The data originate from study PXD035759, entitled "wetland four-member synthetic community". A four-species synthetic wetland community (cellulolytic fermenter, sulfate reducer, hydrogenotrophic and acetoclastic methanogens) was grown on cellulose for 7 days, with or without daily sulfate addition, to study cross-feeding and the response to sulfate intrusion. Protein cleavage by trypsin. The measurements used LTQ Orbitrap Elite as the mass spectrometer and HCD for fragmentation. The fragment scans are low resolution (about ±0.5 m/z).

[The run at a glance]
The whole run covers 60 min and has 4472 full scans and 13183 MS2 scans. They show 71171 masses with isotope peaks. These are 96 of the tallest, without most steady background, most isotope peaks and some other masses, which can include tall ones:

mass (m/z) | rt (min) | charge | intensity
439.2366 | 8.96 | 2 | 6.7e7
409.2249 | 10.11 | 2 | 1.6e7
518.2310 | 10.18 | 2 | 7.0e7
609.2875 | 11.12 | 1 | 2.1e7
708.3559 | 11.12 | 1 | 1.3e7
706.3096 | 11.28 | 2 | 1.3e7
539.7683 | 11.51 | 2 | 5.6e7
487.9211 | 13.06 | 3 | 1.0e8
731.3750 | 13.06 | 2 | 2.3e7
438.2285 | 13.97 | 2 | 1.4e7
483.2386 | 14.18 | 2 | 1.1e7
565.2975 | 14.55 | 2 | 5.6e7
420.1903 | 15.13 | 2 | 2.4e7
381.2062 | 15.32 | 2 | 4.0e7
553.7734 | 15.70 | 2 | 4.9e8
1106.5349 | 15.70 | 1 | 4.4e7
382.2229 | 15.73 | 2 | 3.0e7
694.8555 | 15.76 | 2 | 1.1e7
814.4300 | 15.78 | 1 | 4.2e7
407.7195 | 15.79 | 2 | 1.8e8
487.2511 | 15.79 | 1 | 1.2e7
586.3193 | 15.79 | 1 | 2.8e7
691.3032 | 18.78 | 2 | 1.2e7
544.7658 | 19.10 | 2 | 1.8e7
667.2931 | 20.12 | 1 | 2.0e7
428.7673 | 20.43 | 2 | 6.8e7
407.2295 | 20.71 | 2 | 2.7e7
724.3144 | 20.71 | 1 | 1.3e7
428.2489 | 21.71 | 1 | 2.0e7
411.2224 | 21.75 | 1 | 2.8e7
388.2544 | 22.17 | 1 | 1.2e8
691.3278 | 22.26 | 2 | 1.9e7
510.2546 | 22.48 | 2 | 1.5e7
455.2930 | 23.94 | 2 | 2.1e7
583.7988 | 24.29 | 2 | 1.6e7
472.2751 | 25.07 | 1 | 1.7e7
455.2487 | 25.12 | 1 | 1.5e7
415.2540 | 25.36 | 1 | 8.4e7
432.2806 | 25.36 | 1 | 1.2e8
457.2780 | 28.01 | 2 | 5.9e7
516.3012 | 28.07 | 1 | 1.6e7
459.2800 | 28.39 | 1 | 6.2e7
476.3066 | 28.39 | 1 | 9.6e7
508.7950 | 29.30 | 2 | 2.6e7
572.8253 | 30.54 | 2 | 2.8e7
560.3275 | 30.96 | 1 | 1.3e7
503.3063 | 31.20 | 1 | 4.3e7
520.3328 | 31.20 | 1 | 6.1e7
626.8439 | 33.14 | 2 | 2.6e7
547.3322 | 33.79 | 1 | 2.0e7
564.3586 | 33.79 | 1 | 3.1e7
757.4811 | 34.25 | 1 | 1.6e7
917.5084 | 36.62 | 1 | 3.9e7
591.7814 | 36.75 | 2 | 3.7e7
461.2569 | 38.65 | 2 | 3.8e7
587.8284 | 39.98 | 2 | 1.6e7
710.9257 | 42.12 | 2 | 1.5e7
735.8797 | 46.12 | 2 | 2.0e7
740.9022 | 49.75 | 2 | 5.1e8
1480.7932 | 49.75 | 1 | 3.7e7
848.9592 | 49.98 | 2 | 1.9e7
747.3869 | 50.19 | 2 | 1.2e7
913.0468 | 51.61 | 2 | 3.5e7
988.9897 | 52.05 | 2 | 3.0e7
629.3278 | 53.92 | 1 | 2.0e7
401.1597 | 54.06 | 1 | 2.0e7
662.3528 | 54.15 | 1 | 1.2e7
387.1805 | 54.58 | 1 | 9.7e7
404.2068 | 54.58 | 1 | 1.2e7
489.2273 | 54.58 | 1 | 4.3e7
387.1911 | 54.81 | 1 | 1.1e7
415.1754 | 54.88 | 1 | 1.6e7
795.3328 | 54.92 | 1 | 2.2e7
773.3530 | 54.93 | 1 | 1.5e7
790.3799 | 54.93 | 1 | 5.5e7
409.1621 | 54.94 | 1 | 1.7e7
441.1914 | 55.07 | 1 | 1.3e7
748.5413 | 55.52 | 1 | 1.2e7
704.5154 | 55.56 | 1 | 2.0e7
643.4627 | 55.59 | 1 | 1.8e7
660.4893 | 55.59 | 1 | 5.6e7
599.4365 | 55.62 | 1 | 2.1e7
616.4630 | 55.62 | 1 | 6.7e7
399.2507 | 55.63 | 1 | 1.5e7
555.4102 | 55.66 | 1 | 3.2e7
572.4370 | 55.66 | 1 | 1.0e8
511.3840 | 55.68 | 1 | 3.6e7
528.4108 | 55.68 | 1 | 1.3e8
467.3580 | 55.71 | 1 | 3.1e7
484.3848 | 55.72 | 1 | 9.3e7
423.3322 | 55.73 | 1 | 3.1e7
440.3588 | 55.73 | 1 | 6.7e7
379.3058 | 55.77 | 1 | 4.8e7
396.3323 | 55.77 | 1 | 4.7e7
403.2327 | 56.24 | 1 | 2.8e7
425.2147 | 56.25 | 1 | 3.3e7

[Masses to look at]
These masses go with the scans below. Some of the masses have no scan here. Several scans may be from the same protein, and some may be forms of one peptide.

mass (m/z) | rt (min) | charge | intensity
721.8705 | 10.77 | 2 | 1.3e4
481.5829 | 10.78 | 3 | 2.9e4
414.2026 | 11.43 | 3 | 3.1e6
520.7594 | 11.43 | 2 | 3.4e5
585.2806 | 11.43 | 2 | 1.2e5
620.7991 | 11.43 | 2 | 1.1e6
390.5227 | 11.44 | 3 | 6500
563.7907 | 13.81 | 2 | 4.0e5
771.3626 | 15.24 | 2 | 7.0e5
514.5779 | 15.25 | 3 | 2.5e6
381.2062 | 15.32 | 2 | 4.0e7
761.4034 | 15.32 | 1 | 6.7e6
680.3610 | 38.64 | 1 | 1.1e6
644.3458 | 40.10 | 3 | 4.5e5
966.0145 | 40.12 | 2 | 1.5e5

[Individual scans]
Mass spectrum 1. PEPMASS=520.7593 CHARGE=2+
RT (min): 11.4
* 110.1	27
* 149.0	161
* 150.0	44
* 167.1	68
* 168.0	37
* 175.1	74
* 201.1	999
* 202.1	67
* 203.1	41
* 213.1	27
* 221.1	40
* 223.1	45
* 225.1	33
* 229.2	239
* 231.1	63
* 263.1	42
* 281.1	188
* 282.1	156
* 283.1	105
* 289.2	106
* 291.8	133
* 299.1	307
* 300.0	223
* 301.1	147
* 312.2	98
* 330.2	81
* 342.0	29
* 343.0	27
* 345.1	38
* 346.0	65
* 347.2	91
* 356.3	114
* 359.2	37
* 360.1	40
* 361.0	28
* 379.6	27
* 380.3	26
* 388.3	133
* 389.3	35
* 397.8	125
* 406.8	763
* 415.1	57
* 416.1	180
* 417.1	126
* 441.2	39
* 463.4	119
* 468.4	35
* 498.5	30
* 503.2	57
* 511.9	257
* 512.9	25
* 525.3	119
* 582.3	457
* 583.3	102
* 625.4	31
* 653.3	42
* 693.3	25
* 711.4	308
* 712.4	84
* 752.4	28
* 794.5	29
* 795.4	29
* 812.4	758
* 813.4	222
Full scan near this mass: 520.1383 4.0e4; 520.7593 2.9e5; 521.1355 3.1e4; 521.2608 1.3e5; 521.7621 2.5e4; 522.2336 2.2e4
First choice: DITEGHVNR
Certainty: secure
What each peak is:
* 110.1	27 <imm H>
* 149.0	161 <none>
* 150.0	44 <none>
* 167.1	68 <none>
* 168.0	37 <none>
* 175.1	74 <y1>
* 201.1	999 <a2>
* 202.1	67 <none>
* 203.1	41 <none>
* 213.1	27 <none>
* 221.1	40 <none>
* 223.1	45 <none>
* 225.1	33 <none>
* 229.2	239 <b2>
* 231.1	63 <none>
* 263.1	42 <y4^2>
* 281.1	188 <none>
* 282.1	156 <none>
* 283.1	105 <none>
* 289.2	106 <y2>
* 291.8	133 <y5^2>
* 299.1	307 <none>
* 300.0	223 <none>
* 301.1	147 <none>
* 312.2	98 <b3-18>
* 330.2	81 <b3>
* 342.0	29 <none>
* 343.0	27 <none>
* 345.1	38 <none>
* 346.0	65 <none>
* 347.2	91 <y6-18^2>
* 356.3	114 <y6^2>
* 359.2	37 <none>
* 360.1	40 <none>
* 361.0	28 <none>
* 379.6	27 <none>
* 380.3	26 <none>
* 388.3	133 <y3>
* 389.3	35 <y3 isotope>
* 397.8	125 <none>
* 406.8	763 <y7^2>
* 415.1	57 <none>
* 416.1	180 <none>
* 417.1	126 <none>
* 441.2	39 <b4-18>
* 463.4	119 <y8^2>
* 468.4	35 <none>
* 498.5	30 <none>
* 503.2	57 <none>
* 511.9	257 <parent-18^2>
* 512.9	25 <none>
* 525.3	119 <y4>
* 582.3	457 <y5>
* 583.3	102 <y5 isotope>
* 625.4	31 <none>
* 653.3	42 <b6>
* 693.3	25 <y6-18>
* 711.4	308 <y6>
* 712.4	84 <y6 isotope>
* 752.4	28 <b7>
* 794.5	29 <y7-18>
* 795.4	29 <y7-17>
* 812.4	758 <y7>
* 813.4	222 <y7 isotope>

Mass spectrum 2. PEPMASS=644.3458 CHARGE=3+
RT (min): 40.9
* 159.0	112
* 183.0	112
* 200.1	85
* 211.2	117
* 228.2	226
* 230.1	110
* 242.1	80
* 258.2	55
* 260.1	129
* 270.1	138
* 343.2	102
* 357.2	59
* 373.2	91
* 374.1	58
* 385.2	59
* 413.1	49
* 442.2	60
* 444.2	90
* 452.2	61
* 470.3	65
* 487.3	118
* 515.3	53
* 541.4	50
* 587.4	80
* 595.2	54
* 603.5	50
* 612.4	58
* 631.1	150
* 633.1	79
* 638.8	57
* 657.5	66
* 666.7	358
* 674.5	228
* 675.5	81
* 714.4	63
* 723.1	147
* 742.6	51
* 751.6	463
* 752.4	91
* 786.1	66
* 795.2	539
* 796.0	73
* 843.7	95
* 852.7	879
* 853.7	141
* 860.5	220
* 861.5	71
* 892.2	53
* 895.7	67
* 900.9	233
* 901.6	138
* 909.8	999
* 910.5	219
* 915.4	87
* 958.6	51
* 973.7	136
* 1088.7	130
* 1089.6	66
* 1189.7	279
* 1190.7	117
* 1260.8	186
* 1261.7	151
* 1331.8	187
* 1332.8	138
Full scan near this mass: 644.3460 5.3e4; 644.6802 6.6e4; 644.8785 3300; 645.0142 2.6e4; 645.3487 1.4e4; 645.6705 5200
First choice: INDSGLAATDLWSAQKIK
Certainty: secure
What each peak is:
* 159.0	112 <imm W>
* 183.0	112 <none>
* 200.1	85 <a2>
* 211.2	117 <b2-17>
* 228.2	226 <b2>
* 230.1	110 <none>
* 242.1	80 <none>
* 258.2	55 <none>
* 260.1	129 <y2>
* 270.1	138 <none>
* 343.2	102 <b3>
* 357.2	59 <none>
* 373.2	91 <none>
* 374.1	58 <none>
* 385.2	59 <none>
* 413.1	49 <none>
* 442.2	60 <none>
* 444.2	90 <none>
* 452.2	61 <none>
* 470.3	65 <b5-17>
* 487.3	118 <b5>
* 515.3	53 <none>
* 541.4	50 <none>
* 587.4	80 <y5>
* 595.2	54 <none>
* 603.5	50 <none>
* 612.4	58 <none>
* 631.1	150 <y11^2>
* 633.1	79 <none>
* 638.8	57 <none>
* 657.5	66 <none>
* 666.7	358 <y12^2>
* 674.5	228 <y6>
* 675.5	81 <y6 isotope>
* 714.4	63 <none>
* 723.1	147 <y13^2>
* 742.6	51 <none>
* 751.6	463 <y14^2>
* 752.4	91 <none>
* 786.1	66 <y15-18^2>
* 795.2	539 <y15^2>
* 796.0	73 <none>
* 843.7	95 <none>
* 852.7	879 <y16^2>
* 853.7	141 <none>
* 860.5	220 <y7>
* 861.5	71 <y7 isotope>
* 892.2	53 <none>
* 895.7	67 <none>
* 900.9	233 <none>
* 901.6	138 <none>
* 909.8	999 <y17^2>
* 910.5	219 <none>
* 915.4	87 <none>
* 958.6	51 <b10>
* 973.7	136 <y8>
* 1088.7	130 <y9>
* 1089.6	66 <y9 isotope>
* 1189.7	279 <y10>
* 1190.7	117 <y10 isotope>
* 1260.8	186 <y11>
* 1261.7	151 <y11 isotope>
* 1331.8	187 <y12>
* 1332.8	138 <y12 isotope>

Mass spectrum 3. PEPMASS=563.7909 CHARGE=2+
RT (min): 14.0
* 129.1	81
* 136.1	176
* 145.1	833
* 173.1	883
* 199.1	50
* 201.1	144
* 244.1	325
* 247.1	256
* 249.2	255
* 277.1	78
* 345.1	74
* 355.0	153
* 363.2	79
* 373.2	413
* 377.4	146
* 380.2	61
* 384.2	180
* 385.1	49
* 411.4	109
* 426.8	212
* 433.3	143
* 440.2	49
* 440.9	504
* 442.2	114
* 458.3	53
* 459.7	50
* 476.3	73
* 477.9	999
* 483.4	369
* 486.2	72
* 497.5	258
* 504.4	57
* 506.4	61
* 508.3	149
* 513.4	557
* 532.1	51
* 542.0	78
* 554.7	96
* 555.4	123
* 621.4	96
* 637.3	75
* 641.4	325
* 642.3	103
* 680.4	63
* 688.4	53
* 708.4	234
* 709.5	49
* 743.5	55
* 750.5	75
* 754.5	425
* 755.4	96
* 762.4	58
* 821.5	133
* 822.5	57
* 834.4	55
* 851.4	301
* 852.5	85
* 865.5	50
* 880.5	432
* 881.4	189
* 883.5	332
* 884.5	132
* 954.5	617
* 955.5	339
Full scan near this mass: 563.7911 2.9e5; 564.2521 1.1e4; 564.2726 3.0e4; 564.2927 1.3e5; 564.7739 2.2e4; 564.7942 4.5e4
First choice: TAAEIKEHID
Certainty: secure
What each peak is:
* 129.1	81 <none>
* 136.1	176 <none>
* 145.1	833 <a2>
* 173.1	883 <b2>
* 199.1	50 <none>
* 201.1	144 <none>
* 244.1	325 <b3>
* 247.1	256 <y2>
* 249.2	255 <none>
* 277.1	78 <none>
* 345.1	74 <none>
* 355.0	153 <none>
* 363.2	79 <none>
* 373.2	413 <b4>
* 377.4	146 <none>
* 380.2	61 <none>
* 384.2	180 <y3>
* 385.1	49 <y3 isotope>
* 411.4	109 <none>
* 426.8	212 <none>
* 433.3	143 <y7-18^2>
* 440.2	49 <none>
* 440.9	504 <b8^2>
* 442.2	114 <y7^2>
* 458.3	53 <a5>
* 459.7	50 <none>
* 476.3	73 <none>
* 477.9	999 <y8^2>
* 483.4	369 <none>
* 486.2	72 <b5>
* 497.5	258 <b9^2>
* 504.4	57 <none>
* 506.4	61 <none>
* 508.3	149 <none>
* 513.4	557 <y4 or y9^2>
* 532.1	51 <none>
* 542.0	78 <none>
* 554.7	96 <parent-18^2>
* 555.4	123 <none>
* 621.4	96 <none>
* 637.3	75 <none>
* 641.4	325 <y5>
* 642.3	103 <y5 isotope>
* 680.4	63 <none>
* 688.4	53 <none>
* 708.4	234 <none>
* 709.5	49 <none>
* 743.5	55 <b7>
* 750.5	75 <none>
* 754.5	425 <y6>
* 755.4	96 <y6 isotope>
* 762.4	58 <none>
* 821.5	133 <none>
* 822.5	57 <none>
* 834.4	55 <none>
* 851.4	301 <none>
* 852.5	85 <none>
* 865.5	50 <y7-18>
* 880.5	432 <b8>
* 881.4	189 <b8 isotope>
* 883.5	332 <y7>
* 884.5	132 <y7 isotope>
* 954.5	617 <y8>
* 955.5	339 <y8 isotope>

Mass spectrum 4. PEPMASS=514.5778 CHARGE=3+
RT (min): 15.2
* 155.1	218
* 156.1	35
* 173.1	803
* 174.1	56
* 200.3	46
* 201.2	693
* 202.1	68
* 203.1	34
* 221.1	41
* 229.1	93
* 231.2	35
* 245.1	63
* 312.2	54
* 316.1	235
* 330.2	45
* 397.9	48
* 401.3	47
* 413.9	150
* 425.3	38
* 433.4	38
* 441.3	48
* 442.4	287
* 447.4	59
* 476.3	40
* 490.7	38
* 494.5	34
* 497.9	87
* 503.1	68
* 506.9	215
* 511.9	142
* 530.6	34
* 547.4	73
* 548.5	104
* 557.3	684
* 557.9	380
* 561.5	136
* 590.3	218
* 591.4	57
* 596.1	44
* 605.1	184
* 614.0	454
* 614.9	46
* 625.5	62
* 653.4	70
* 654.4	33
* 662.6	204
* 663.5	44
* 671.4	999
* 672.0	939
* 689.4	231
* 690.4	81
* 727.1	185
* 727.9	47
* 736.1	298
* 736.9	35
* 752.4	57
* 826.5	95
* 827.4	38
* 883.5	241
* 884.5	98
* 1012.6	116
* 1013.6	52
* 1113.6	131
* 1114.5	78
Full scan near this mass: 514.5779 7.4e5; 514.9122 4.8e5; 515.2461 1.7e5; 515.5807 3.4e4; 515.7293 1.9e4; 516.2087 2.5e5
First choice: AEDITEGHVNRVSD
Certainty: secure
What each peak is:
* 155.1	218 <none>
* 156.1	35 <none>
* 173.1	803 <a2>
* 174.1	56 <none>
* 200.3	46 <none>
* 201.2	693 <b2>
* 202.1	68 <none>
* 203.1	34 <none>
* 221.1	41 <y2>
* 229.1	93 <none>
* 231.2	35 <none>
* 245.1	63 <none>
* 312.2	54 <none>
* 316.1	235 <b3>
* 330.2	45 <none>
* 397.9	48 <none>
* 401.3	47 <a4>
* 413.9	150 <y7^2>
* 425.3	38 <none>
* 433.4	38 <none>
* 441.3	48 <none>
* 442.4	287 <y8^2>
* 447.4	59 <none>
* 476.3	40 <y4>
* 490.7	38 <none>
* 494.5	34 <none>
* 497.9	87 <y9-18^2>
* 503.1	68 <none>
* 506.9	215 <y9^2>
* 511.9	142 <none>
* 530.6	34 <none>
* 547.4	73 <none>
* 548.5	104 <y10-18^2>
* 557.3	684 <y10^2>
* 557.9	380 <none>
* 561.5	136 <none>
* 590.3	218 <y5>
* 591.4	57 <y5 isotope>
* 596.1	44 <none>
* 605.1	184 <y11-18^2>
* 614.0	454 <y11^2>
* 614.9	46 <none>
* 625.5	62 <none>
* 653.4	70 <none>
* 654.4	33 <none>
* 662.6	204 <none>
* 663.5	44 <none>
* 671.4	999 <y12^2>
* 672.0	939 <none>
* 689.4	231 <y6>
* 690.4	81 <y6 isotope>
* 727.1	185 <y13-18^2>
* 727.9	47 <none>
* 736.1	298 <y13^2>
* 736.9	35 <none>
* 752.4	57 <none>
* 826.5	95 <y7>
* 827.4	38 <y7 isotope>
* 883.5	241 <y8>
* 884.5	98 <y8 isotope>
* 1012.6	116 <y9>
* 1013.6	52 <y9 isotope>
* 1113.6	131 <y10>
* 1114.5	78 <y10 isotope>

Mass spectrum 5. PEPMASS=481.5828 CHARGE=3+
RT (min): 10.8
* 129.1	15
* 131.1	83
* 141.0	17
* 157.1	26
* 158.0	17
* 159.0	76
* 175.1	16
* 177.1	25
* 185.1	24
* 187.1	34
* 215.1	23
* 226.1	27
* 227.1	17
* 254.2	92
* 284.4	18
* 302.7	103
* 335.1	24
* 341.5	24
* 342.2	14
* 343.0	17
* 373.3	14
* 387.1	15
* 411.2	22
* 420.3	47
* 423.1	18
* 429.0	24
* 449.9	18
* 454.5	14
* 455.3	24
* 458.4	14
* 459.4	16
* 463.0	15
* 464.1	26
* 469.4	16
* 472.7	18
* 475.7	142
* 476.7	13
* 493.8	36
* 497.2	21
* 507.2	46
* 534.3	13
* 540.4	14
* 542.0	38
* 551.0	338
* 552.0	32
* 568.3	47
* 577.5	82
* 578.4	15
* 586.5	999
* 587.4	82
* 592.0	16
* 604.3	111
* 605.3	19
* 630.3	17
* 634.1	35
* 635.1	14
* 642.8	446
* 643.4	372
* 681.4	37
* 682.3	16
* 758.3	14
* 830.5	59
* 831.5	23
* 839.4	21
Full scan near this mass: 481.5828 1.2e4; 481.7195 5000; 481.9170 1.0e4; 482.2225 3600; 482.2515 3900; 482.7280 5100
First choice: GTLANRPEPSTSGR
Certainty: secure
What each peak is:
* 129.1	15 <none>
* 131.1	83 <a2>
* 141.0	17 <none>
* 157.1	26 <y1-18>
* 158.0	17 <none>
* 159.0	76 <b2>
* 175.1	16 <none>
* 177.1	25 <none>
* 185.1	24 <none>
* 187.1	34 <none>
* 215.1	23 <y2-17>
* 226.1	27 <none>
* 227.1	17 <none>
* 254.2	92 <b3-18 or y5^2>
* 284.4	18 <none>
* 302.7	103 <y6^2>
* 335.1	24 <none>
* 341.5	24 <none>
* 342.2	14 <none>
* 343.0	17 <none>
* 373.3	14 <none>
* 387.1	15 <none>
* 411.2	22 <none>
* 420.3	47 <none>
* 423.1	18 <none>
* 429.0	24 <none>
* 449.9	18 <none>
* 454.5	14 <none>
* 455.3	24 <none>
* 458.4	14 <none>
* 459.4	16 <none>
* 463.0	15 <none>
* 464.1	26 <none>
* 469.4	16 <none>
* 472.7	18 <none>
* 475.7	142 <parent-18^3>
* 476.7	13 <none>
* 493.8	36 <y9^2>
* 497.2	21 <none>
* 507.2	46 <y5>
* 534.3	13 <none>
* 540.4	14 <none>
* 542.0	38 <none>
* 551.0	338 <y10^2>
* 552.0	32 <none>
* 568.3	47 <none>
* 577.5	82 <y11-18^2>
* 578.4	15 <none>
* 586.5	999 <y11^2>
* 587.4	82 <none>
* 592.0	16 <none>
* 604.3	111 <y6>
* 605.3	19 <y6 isotope>
* 630.3	17 <none>
* 634.1	35 <none>
* 635.1	14 <none>
* 642.8	446 <y12^2>
* 643.4	372 <none>
* 681.4	37 <none>
* 682.3	16 <none>
* 758.3	14 <none>
* 830.5	59 <y8>
* 831.5	23 <y8 isotope>
* 839.4	21 <b8>

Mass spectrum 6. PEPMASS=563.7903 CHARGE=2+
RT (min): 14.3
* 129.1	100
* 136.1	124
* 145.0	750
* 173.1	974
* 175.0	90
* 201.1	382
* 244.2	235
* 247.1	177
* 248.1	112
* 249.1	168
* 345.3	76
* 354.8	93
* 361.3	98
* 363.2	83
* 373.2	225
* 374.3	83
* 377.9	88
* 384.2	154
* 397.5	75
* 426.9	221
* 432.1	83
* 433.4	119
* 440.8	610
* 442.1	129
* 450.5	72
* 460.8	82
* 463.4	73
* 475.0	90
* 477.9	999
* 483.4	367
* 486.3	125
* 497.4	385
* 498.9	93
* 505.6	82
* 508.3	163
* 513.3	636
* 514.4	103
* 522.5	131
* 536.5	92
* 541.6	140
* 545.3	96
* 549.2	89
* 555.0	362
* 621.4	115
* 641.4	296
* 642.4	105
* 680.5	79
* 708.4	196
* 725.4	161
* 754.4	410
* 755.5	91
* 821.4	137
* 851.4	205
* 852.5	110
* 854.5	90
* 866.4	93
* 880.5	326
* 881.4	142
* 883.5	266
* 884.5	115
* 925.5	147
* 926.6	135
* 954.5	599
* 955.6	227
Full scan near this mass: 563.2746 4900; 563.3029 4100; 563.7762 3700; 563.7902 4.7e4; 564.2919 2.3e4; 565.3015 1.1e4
Same precursor as scan 3 and at about the same time. Recurring here: scan 3's b9^2, y2, y3, y5, y6, y7, y8 and y8^2.
First choice: TAAEIKEHID
Certainty: secure
What each peak is:
* 129.1	100 <none>
* 136.1	124 <none>
* 145.0	750 <a2>
* 173.1	974 <b2>
* 175.0	90 <none>
* 201.1	382 <none>
* 244.2	235 <b3>
* 247.1	177 <y2>
* 248.1	112 <none>
* 249.1	168 <none>
* 345.3	76 <a4>
* 354.8	93 <none>
* 361.3	98 <none>
* 363.2	83 <none>
* 373.2	225 <b4>
* 374.3	83 <b4 isotope>
* 377.9	88 <y6^2>
* 384.2	154 <y3>
* 397.5	75 <none>
* 426.9	221 <none>
* 432.1	83 <none>
* 433.4	119 <none>
* 440.8	610 <b8^2>
* 442.1	129 <none>
* 450.5	72 <none>
* 460.8	82 <none>
* 463.4	73 <none>
* 475.0	90 <none>
* 477.9	999 <y8^2>
* 483.4	367 <none>
* 486.3	125 <b5>
* 497.4	385 <b9^2>
* 498.9	93 <none>
* 505.6	82 <none>
* 508.3	163 <none>
* 513.3	636 <y4 or y9^2>
* 514.4	103 <none>
* 522.5	131 <none>
* 536.5	92 <none>
* 541.6	140 <none>
* 545.3	96 <none>
* 549.2	89 <none>
* 555.0	362 <parent-18^2>
* 621.4	115 <none>
* 641.4	296 <y5>
* 642.4	105 <y5 isotope>
* 680.5	79 <none>
* 708.4	196 <none>
* 725.4	161 <b7-18>
* 754.4	410 <y6>
* 755.5	91 <y6 isotope>
* 821.4	137 <none>
* 851.4	205 <none>
* 852.5	110 <none>
* 854.5	90 <none>
* 866.4	93 <y7-17>
* 880.5	326 <b8>
* 881.4	142 <b8 isotope>
* 883.5	266 <y7>
* 884.5	115 <y7 isotope>
* 925.5	147 <none>
* 926.6	135 <none>
* 954.5	599 <y8>
* 955.6	227 <y8 isotope>

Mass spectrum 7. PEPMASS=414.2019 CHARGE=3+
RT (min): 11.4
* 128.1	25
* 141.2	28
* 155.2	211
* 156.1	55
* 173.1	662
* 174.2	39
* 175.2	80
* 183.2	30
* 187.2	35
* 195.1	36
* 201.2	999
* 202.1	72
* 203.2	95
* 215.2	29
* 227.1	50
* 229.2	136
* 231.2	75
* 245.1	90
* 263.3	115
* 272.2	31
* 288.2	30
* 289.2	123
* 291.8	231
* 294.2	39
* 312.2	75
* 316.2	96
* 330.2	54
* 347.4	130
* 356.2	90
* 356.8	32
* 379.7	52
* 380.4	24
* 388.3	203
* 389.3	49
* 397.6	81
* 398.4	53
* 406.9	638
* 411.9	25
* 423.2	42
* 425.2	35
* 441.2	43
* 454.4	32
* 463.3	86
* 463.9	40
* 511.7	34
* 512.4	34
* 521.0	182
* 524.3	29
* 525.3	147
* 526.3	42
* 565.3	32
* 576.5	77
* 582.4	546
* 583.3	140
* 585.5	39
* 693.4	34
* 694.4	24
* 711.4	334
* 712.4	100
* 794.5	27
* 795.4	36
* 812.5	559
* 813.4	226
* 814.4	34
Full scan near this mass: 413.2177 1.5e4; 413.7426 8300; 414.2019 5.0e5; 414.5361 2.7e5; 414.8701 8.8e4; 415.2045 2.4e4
Against scan 1, this peptide measures about 200.08 Da heavier. The two peak together, so the shorter may have broken off the longer in the ion source. Shared peaks include scan 1's y4^2, y5, y5^2, y6, y6^2, y7, y7^2 and y8^2.
First choice: AEDITEGHVNR
Certainty: secure
What each peak is:
* 128.1	25 <none>
* 141.2	28 <none>
* 155.2	211 <none>
* 156.1	55 <none>
* 173.1	662 <a2>
* 174.2	39 <none>
* 175.2	80 <y1>
* 183.2	30 <b2-18>
* 187.2	35 <none>
* 195.1	36 <none>
* 201.2	999 <b2>
* 202.1	72 <none>
* 203.2	95 <none>
* 215.2	29 <none>
* 227.1	50 <none>
* 229.2	136 <none>
* 231.2	75 <none>
* 245.1	90 <none>
* 263.3	115 <y4^2>
* 272.2	31 <none>
* 288.2	30 <a3>
* 289.2	123 <y2>
* 291.8	231 <y5^2>
* 294.2	39 <none>
* 312.2	75 <none>
* 316.2	96 <b3>
* 330.2	54 <b6^2>
* 347.4	130 <y6-18^2>
* 356.2	90 <y6^2>
* 356.8	32 <none>
* 379.7	52 <none>
* 380.4	24 <none>
* 388.3	203 <y3>
* 389.3	49 <y3 isotope>
* 397.6	81 <none>
* 398.4	53 <none>
* 406.9	638 <y7^2>
* 411.9	25 <none>
* 423.2	42 <none>
* 425.2	35 <none>
* 441.2	43 <none>
* 454.4	32 <none>
* 463.3	86 <y8^2>
* 463.9	40 <none>
* 511.7	34 <none>
* 512.4	34 <none>
* 521.0	182 <y9^2>
* 524.3	29 <none>
* 525.3	147 <y4>
* 526.3	42 <y4 isotope>
* 565.3	32 <none>
* 576.5	77 <none>
* 582.4	546 <y5>
* 583.3	140 <y5 isotope>
* 585.5	39 <y10^2>
* 693.4	34 <none>
* 694.4	24 <none>
* 711.4	334 <y6>
* 712.4	100 <y6 isotope>
* 794.5	27 <y7-18>
* 795.4	36 <none>
* 812.5	559 <y7>
* 813.4	226 <y7 isotope>
* 814.4	34 <none>

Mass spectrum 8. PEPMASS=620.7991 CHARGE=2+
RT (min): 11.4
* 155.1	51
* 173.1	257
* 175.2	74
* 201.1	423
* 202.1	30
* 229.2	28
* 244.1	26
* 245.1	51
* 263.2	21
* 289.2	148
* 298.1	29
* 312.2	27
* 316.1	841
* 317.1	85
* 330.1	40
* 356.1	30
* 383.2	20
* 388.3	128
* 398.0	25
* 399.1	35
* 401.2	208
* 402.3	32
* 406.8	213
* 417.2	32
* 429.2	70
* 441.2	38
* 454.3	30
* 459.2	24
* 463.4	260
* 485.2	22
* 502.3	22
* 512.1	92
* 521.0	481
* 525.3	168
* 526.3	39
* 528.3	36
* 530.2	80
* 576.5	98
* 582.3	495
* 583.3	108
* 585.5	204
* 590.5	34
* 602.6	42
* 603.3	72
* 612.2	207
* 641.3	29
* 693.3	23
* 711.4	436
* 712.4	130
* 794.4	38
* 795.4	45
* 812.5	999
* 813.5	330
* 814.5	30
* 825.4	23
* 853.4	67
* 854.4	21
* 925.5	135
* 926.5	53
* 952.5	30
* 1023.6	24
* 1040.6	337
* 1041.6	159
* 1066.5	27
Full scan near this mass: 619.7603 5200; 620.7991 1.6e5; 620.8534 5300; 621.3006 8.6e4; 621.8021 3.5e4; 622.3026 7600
The same neutral mass as scan 7, at another charge and at about the same time. The peaks in common include that scan's y4, y5, y6, y7, y7^2, y8^2, y9^2 and y10^2.
First choice: AEDITEGHVNR
Certainty: secure
What each peak is:
* 155.1	51 <none>
* 173.1	257 <a2>
* 175.2	74 <y1>
* 201.1	423 <b2>
* 202.1	30 <none>
* 229.2	28 <none>
* 244.1	26 <none>
* 245.1	51 <none>
* 263.2	21 <none>
* 289.2	148 <y2>
* 298.1	29 <b3-18>
* 312.2	27 <none>
* 316.1	841 <b3>
* 317.1	85 <none>
* 330.1	40 <none>
* 356.1	30 <none>
* 383.2	20 <none>
* 388.3	128 <y3>
* 398.0	25 <none>
* 399.1	35 <none>
* 401.2	208 <a4>
* 402.3	32 <none>
* 406.8	213 <y7^2>
* 417.2	32 <none>
* 429.2	70 <b4>
* 441.2	38 <none>
* 454.3	30 <none>
* 459.2	24 <none>
* 463.4	260 <y8^2>
* 485.2	22 <none>
* 502.3	22 <a5>
* 512.1	92 <none>
* 521.0	481 <y9^2>
* 525.3	168 <y4>
* 526.3	39 <y4 isotope>
* 528.3	36 <none>
* 530.2	80 <b5>
* 576.5	98 <y10-18^2>
* 582.3	495 <y5>
* 583.3	108 <y5 isotope>
* 585.5	204 <y10^2>
* 590.5	34 <none>
* 602.6	42 <none>
* 603.3	72 <none>
* 612.2	207 <parent-18^2>
* 641.3	29 <b6-18>
* 693.3	23 <none>
* 711.4	436 <y6>
* 712.4	130 <y6 isotope>
* 794.4	38 <y7-18>
* 795.4	45 <y7-17>
* 812.5	999 <y7>
* 813.5	330 <y7 isotope>
* 814.5	30 <none>
* 825.4	23 <a8>
* 853.4	67 <b8>
* 854.4	21 <b8 isotope>
* 925.5	135 <y8>
* 926.5	53 <y8 isotope>
* 952.5	30 <b9>
* 1023.6	24 <y9-17>
* 1040.6	337 <y9>
* 1041.6	159 <y9 isotope>
* 1066.5	27 <b10>

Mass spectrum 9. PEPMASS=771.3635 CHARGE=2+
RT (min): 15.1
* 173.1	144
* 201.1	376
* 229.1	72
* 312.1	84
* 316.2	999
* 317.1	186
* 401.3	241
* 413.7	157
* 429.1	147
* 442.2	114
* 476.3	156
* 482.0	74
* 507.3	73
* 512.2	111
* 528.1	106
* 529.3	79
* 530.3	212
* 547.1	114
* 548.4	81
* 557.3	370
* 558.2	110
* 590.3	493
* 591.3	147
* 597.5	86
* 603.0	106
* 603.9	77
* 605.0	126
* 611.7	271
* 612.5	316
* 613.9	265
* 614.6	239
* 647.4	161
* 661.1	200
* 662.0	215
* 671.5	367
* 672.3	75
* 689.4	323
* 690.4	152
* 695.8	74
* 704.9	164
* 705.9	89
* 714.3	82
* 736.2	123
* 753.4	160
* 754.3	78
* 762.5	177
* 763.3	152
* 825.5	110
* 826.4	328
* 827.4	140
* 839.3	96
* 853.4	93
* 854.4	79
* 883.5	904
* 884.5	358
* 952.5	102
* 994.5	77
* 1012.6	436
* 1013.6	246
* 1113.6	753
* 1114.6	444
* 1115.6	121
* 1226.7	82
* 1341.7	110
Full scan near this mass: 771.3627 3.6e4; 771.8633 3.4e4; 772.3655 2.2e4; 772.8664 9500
Same neutral mass as scan 4, in a different charge state and at about the same time. Recurring here: scan 4's y8, y8^2, y9, y10, y10^2, y11^2, y12^2 and y13^2.
First choice: AEDITEGHVNRVSD
Certainty: secure
What each peak is:
* 173.1	144 <a2>
* 201.1	376 <b2>
* 229.1	72 <none>
* 312.1	84 <none>
* 316.2	999 <b3>
* 317.1	186 <none>
* 401.3	241 <a4>
* 413.7	157 <y7^2>
* 429.1	147 <b4>
* 442.2	114 <y8^2>
* 476.3	156 <y4>
* 482.0	74 <none>
* 507.3	73 <none>
* 512.2	111 <b5-18>
* 528.1	106 <none>
* 529.3	79 <none>
* 530.3	212 <b5>
* 547.1	114 <none>
* 548.4	81 <none>
* 557.3	370 <y10^2>
* 558.2	110 <none>
* 590.3	493 <y5>
* 591.3	147 <y5 isotope>
* 597.5	86 <none>
* 603.0	106 <none>
* 603.9	77 <none>
* 605.0	126 <y11-18^2>
* 611.7	271 <none>
* 612.5	316 <none>
* 613.9	265 <y11^2>
* 614.6	239 <none>
* 647.4	161 <none>
* 661.1	200 <none>
* 662.0	215 <none>
* 671.5	367 <y12^2>
* 672.3	75 <none>
* 689.4	323 <y6>
* 690.4	152 <y6 isotope>
* 695.8	74 <b13-18^2>
* 704.9	164 <b13^2>
* 705.9	89 <none>
* 714.3	82 <none>
* 736.2	123 <y13^2>
* 753.4	160 <none>
* 754.3	78 <none>
* 762.5	177 <parent-18^2>
* 763.3	152 <none>
* 825.5	110 <none>
* 826.4	328 <y7>
* 827.4	140 <y7 isotope>
* 839.3	96 <none>
* 853.4	93 <b8>
* 854.4	79 <none>
* 883.5	904 <y8>
* 884.5	358 <y8 isotope>
* 952.5	102 <b9>
* 994.5	77 <y9-18>
* 1012.6	436 <y9>
* 1013.6	246 <y9 isotope>
* 1113.6	753 <y10>
* 1114.6	444 <y10 isotope>
* 1115.6	121 <none>
* 1226.7	82 <y11>
* 1341.7	110 <y12>

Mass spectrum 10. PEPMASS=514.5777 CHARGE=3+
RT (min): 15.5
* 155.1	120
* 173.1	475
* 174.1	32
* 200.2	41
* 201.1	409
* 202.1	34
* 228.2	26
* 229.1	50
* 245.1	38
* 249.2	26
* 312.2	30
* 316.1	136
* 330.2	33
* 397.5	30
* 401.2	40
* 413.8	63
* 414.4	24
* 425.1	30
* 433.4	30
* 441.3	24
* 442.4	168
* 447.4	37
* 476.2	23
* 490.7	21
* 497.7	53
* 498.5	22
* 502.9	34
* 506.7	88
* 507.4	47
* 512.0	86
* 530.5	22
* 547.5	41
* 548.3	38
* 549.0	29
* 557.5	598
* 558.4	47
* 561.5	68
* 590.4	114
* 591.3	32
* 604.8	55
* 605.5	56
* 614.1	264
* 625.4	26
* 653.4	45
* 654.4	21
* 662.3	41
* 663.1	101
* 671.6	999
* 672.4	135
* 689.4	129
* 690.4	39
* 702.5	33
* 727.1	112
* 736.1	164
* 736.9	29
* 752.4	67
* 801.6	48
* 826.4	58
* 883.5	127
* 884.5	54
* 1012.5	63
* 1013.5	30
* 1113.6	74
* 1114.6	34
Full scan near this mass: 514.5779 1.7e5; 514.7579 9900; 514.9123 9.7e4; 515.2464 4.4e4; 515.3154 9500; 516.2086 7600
The same precursor as scan 4 and at about the same time. Recurring here: scan 4's y8^2, y9, y9^2, y10, y10^2, y11^2, y12^2 and y13^2.
First choice: AEDITEGHVNRVSD
Certainty: secure
What each peak is:
* 155.1	120 <none>
* 173.1	475 <a2>
* 174.1	32 <none>
* 200.2	41 <none>
* 201.1	409 <b2>
* 202.1	34 <none>
* 228.2	26 <none>
* 229.1	50 <none>
* 245.1	38 <none>
* 249.2	26 <none>
* 312.2	30 <none>
* 316.1	136 <b3>
* 330.2	33 <none>
* 397.5	30 <none>
* 401.2	40 <a4>
* 413.8	63 <y7^2>
* 414.4	24 <none>
* 425.1	30 <none>
* 433.4	30 <none>
* 441.3	24 <none>
* 442.4	168 <y8^2>
* 447.4	37 <none>
* 476.2	23 <y4>
* 490.7	21 <none>
* 497.7	53 <none>
* 498.5	22 <none>
* 502.9	34 <none>
* 506.7	88 <y9^2>
* 507.4	47 <none>
* 512.0	86 <none>
* 530.5	22 <none>
* 547.5	41 <none>
* 548.3	38 <none>
* 549.0	29 <none>
* 557.5	598 <y10^2>
* 558.4	47 <none>
* 561.5	68 <none>
* 590.4	114 <y5>
* 591.3	32 <y5 isotope>
* 604.8	55 <none>
* 605.5	56 <none>
* 614.1	264 <y11^2>
* 625.4	26 <none>
* 653.4	45 <none>
* 654.4	21 <none>
* 662.3	41 <none>
* 663.1	101 <none>
* 671.6	999 <y12^2>
* 672.4	135 <none>
* 689.4	129 <y6>
* 690.4	39 <y6 isotope>
* 702.5	33 <none>
* 727.1	112 <y13-18^2>
* 736.1	164 <y13^2>
* 736.9	29 <none>
* 752.4	67 <none>
* 801.6	48 <none>
* 826.4	58 <y7>
* 883.5	127 <y8>
* 884.5	54 <y8 isotope>
* 1012.5	63 <y9>
* 1013.5	30 <y9 isotope>
* 1113.6	74 <y10>
* 1114.6	34 <y10 isotope>

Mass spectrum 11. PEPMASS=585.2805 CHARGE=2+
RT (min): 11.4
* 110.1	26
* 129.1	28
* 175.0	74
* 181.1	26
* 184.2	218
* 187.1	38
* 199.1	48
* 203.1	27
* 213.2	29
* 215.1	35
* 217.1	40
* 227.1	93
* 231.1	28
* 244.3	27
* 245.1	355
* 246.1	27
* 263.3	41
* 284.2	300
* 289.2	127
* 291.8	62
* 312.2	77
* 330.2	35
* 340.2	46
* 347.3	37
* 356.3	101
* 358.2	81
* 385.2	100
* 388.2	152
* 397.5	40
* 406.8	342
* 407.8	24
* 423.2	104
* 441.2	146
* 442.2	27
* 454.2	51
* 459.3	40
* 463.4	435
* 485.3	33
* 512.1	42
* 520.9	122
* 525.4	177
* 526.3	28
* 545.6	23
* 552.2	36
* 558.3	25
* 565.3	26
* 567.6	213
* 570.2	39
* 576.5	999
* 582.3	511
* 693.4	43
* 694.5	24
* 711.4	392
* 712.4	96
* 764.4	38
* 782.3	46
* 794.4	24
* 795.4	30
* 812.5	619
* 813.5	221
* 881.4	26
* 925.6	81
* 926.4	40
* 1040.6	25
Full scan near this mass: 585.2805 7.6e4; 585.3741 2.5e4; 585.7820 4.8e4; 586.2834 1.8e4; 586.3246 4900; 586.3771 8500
Relative to scan 8, the neutral mass is about 71.04 Da lighter. The two peak together, so the shorter may have broken off the longer in the ion source. Recurring here: scan 8's y5, y6, y7, y7^2, y8, y8^2, y9 and y9^2. Shifted by that mass: that scan's b3 to 245.1 (b2 here), b4 to 358.2 (b3 here), b5 to 459.3 (b4 here), b8 to 782.3 (b7 here), b9 to 881.4 (b8 here).
First choice: EDITEGHVNR
Certainty: secure
What each peak is:
* 110.1	26 <imm H>
* 129.1	28 <none>
* 175.0	74 <y1>
* 181.1	26 <none>
* 184.2	218 <none>
* 187.1	38 <none>
* 199.1	48 <none>
* 203.1	27 <none>
* 213.2	29 <none>
* 215.1	35 <none>
* 217.1	40 <a2>
* 227.1	93 <b2-18>
* 231.1	28 <none>
* 244.3	27 <none>
* 245.1	355 <b2>
* 246.1	27 <none>
* 263.3	41 <none>
* 284.2	300 <none>
* 289.2	127 <y2>
* 291.8	62 <y5^2>
* 312.2	77 <none>
* 330.2	35 <a3>
* 340.2	46 <b3-18>
* 347.3	37 <none>
* 356.3	101 <y6^2>
* 358.2	81 <b3>
* 385.2	100 <none>
* 388.2	152 <y3>
* 397.5	40 <none>
* 406.8	342 <y7^2>
* 407.8	24 <none>
* 423.2	104 <none>
* 441.2	146 <b4-18>
* 442.2	27 <none>
* 454.2	51 <none>
* 459.3	40 <b4>
* 463.4	435 <y8^2>
* 485.3	33 <none>
* 512.1	42 <none>
* 520.9	122 <y9^2>
* 525.4	177 <y4>
* 526.3	28 <y4 isotope>
* 545.6	23 <none>
* 552.2	36 <none>
* 558.3	25 <none>
* 565.3	26 <y5-17>
* 567.6	213 <none>
* 570.2	39 <b5-18>
* 576.5	999 <parent-18^2>
* 582.3	511 <y5>
* 693.4	43 <y6-18>
* 694.5	24 <y6-18 isotope>
* 711.4	392 <y6>
* 712.4	96 <y6 isotope>
* 764.4	38 <b7-18>
* 782.3	46 <b7>
* 794.4	24 <y7-18>
* 795.4	30 <y7-17>
* 812.5	619 <y7>
* 813.5	221 <y7 isotope>
* 881.4	26 <b8>
* 925.6	81 <y8>
* 926.4	40 <y8 isotope>
* 1040.6	25 <y9>

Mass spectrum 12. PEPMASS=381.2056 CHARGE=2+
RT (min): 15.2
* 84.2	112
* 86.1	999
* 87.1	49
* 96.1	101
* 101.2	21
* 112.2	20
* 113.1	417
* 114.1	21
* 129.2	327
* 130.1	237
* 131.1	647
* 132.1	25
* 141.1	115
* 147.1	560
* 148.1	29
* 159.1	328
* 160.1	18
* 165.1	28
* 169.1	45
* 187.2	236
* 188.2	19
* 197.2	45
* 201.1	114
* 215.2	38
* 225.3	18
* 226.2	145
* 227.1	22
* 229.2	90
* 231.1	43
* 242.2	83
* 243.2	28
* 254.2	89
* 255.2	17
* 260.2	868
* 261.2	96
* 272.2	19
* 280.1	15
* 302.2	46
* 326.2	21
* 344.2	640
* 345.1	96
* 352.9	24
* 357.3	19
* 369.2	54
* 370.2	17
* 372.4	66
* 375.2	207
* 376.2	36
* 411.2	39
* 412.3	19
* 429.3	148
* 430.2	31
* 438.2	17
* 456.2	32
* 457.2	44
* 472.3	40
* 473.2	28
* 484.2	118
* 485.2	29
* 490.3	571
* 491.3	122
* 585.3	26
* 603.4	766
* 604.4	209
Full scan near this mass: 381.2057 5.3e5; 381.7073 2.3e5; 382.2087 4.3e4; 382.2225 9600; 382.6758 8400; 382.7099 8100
First choice: GTLDDIK
Certainty: secure
What each peak is:
* 84.2	112 <none>
* 86.1	999 <imm L/I>
* 87.1	49 <none>
* 96.1	101 <none>
* 101.2	21 <none>
* 112.2	20 <none>
* 113.1	417 <none>
* 114.1	21 <none>
* 129.2	327 <y1-18>
* 130.1	237 <none>
* 131.1	647 <a2>
* 132.1	25 <none>
* 141.1	115 <b2-18>
* 147.1	560 <y1>
* 148.1	29 <none>
* 159.1	328 <b2>
* 160.1	18 <none>
* 165.1	28 <none>
* 169.1	45 <none>
* 187.2	236 <none>
* 188.2	19 <none>
* 197.2	45 <none>
* 201.1	114 <none>
* 215.2	38 <none>
* 225.3	18 <none>
* 226.2	145 <none>
* 227.1	22 <none>
* 229.2	90 <none>
* 231.1	43 <none>
* 242.2	83 <y2-18>
* 243.2	28 <none>
* 254.2	89 <b3-18>
* 255.2	17 <none>
* 260.2	868 <y2>
* 261.2	96 <none>
* 272.2	19 <b3>
* 280.1	15 <none>
* 302.2	46 <y5^2>
* 326.2	21 <none>
* 344.2	640 <none>
* 345.1	96 <none>
* 352.9	24 <none>
* 357.3	19 <none>
* 369.2	54 <b4-18>
* 370.2	17 <b4-18 isotope>
* 372.4	66 <parent-18^2>
* 375.2	207 <y3>
* 376.2	36 <y3 isotope>
* 411.2	39 <none>
* 412.3	19 <none>
* 429.3	148 <none>
* 430.2	31 <none>
* 438.2	17 <none>
* 456.2	32 <none>
* 457.2	44 <none>
* 472.3	40 <y4-18>
* 473.2	28 <none>
* 484.2	118 <b5-18>
* 485.2	29 <b5-18 isotope>
* 490.3	571 <y4>
* 491.3	122 <y4 isotope>
* 585.3	26 <y5-18>
* 603.4	766 <y5>
* 604.4	209 <y5 isotope>

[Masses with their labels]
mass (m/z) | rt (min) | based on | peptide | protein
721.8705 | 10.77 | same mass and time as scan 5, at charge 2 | GTLANRPEPSTSGR | Major tropism determinant N-terminal domain-containing protein (B8HZV4)
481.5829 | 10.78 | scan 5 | GTLANRPEPSTSGR | Major tropism determinant N-terminal domain-containing protein (B8HZV4)
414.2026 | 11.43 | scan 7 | AEDITEGHVNR | Major tropism determinant N-terminal domain-containing protein (B8HZV4)
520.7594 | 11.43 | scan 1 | DITEGHVNR | Major tropism determinant N-terminal domain-containing protein (B8HZV4)
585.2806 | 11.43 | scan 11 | EDITEGHVNR | Major tropism determinant N-terminal domain-containing protein (B8HZV4)
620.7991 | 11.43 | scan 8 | AEDITEGHVNR | Major tropism determinant N-terminal domain-containing protein (B8HZV4)
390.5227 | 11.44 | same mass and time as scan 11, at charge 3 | EDITEGHVNR | Major tropism determinant N-terminal domain-containing protein (B8HZV4)
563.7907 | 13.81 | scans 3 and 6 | TAAEIKEHID | Major tropism determinant N-terminal domain-containing protein (B8HZV4)
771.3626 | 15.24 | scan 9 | AEDITEGHVNRVSD | Major tropism determinant N-terminal domain-containing protein (B8HZV4)
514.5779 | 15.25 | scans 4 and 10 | AEDITEGHVNRVSD | Major tropism determinant N-terminal domain-containing protein (B8HZV4)
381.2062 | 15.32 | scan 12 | GTLDDIK | Major tropism determinant N-terminal domain-containing protein (B8HZV4)
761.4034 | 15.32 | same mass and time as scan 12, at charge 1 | GTLDDIK | Major tropism determinant N-terminal domain-containing protein (B8HZV4)
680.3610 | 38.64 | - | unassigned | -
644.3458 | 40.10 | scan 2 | INDSGLAATDLWSAQKIK | Major tropism determinant N-terminal domain-containing protein (B8HZV4)
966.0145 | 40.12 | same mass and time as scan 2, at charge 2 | INDSGLAATDLWSAQKIK | Major tropism determinant N-terminal domain-containing protein (B8HZV4)

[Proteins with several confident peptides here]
- Scans 1, 2, 3, 4, 5, 6, 7, 8, 9, 10, 11 and 12: 8 peptides of Major tropism determinant N-terminal domain-containing protein (Ccel_1095, B8HZV4). These scans cover residues 52-65, 99-105, 115-128, 134-143 and 151-168 of its 341 residues.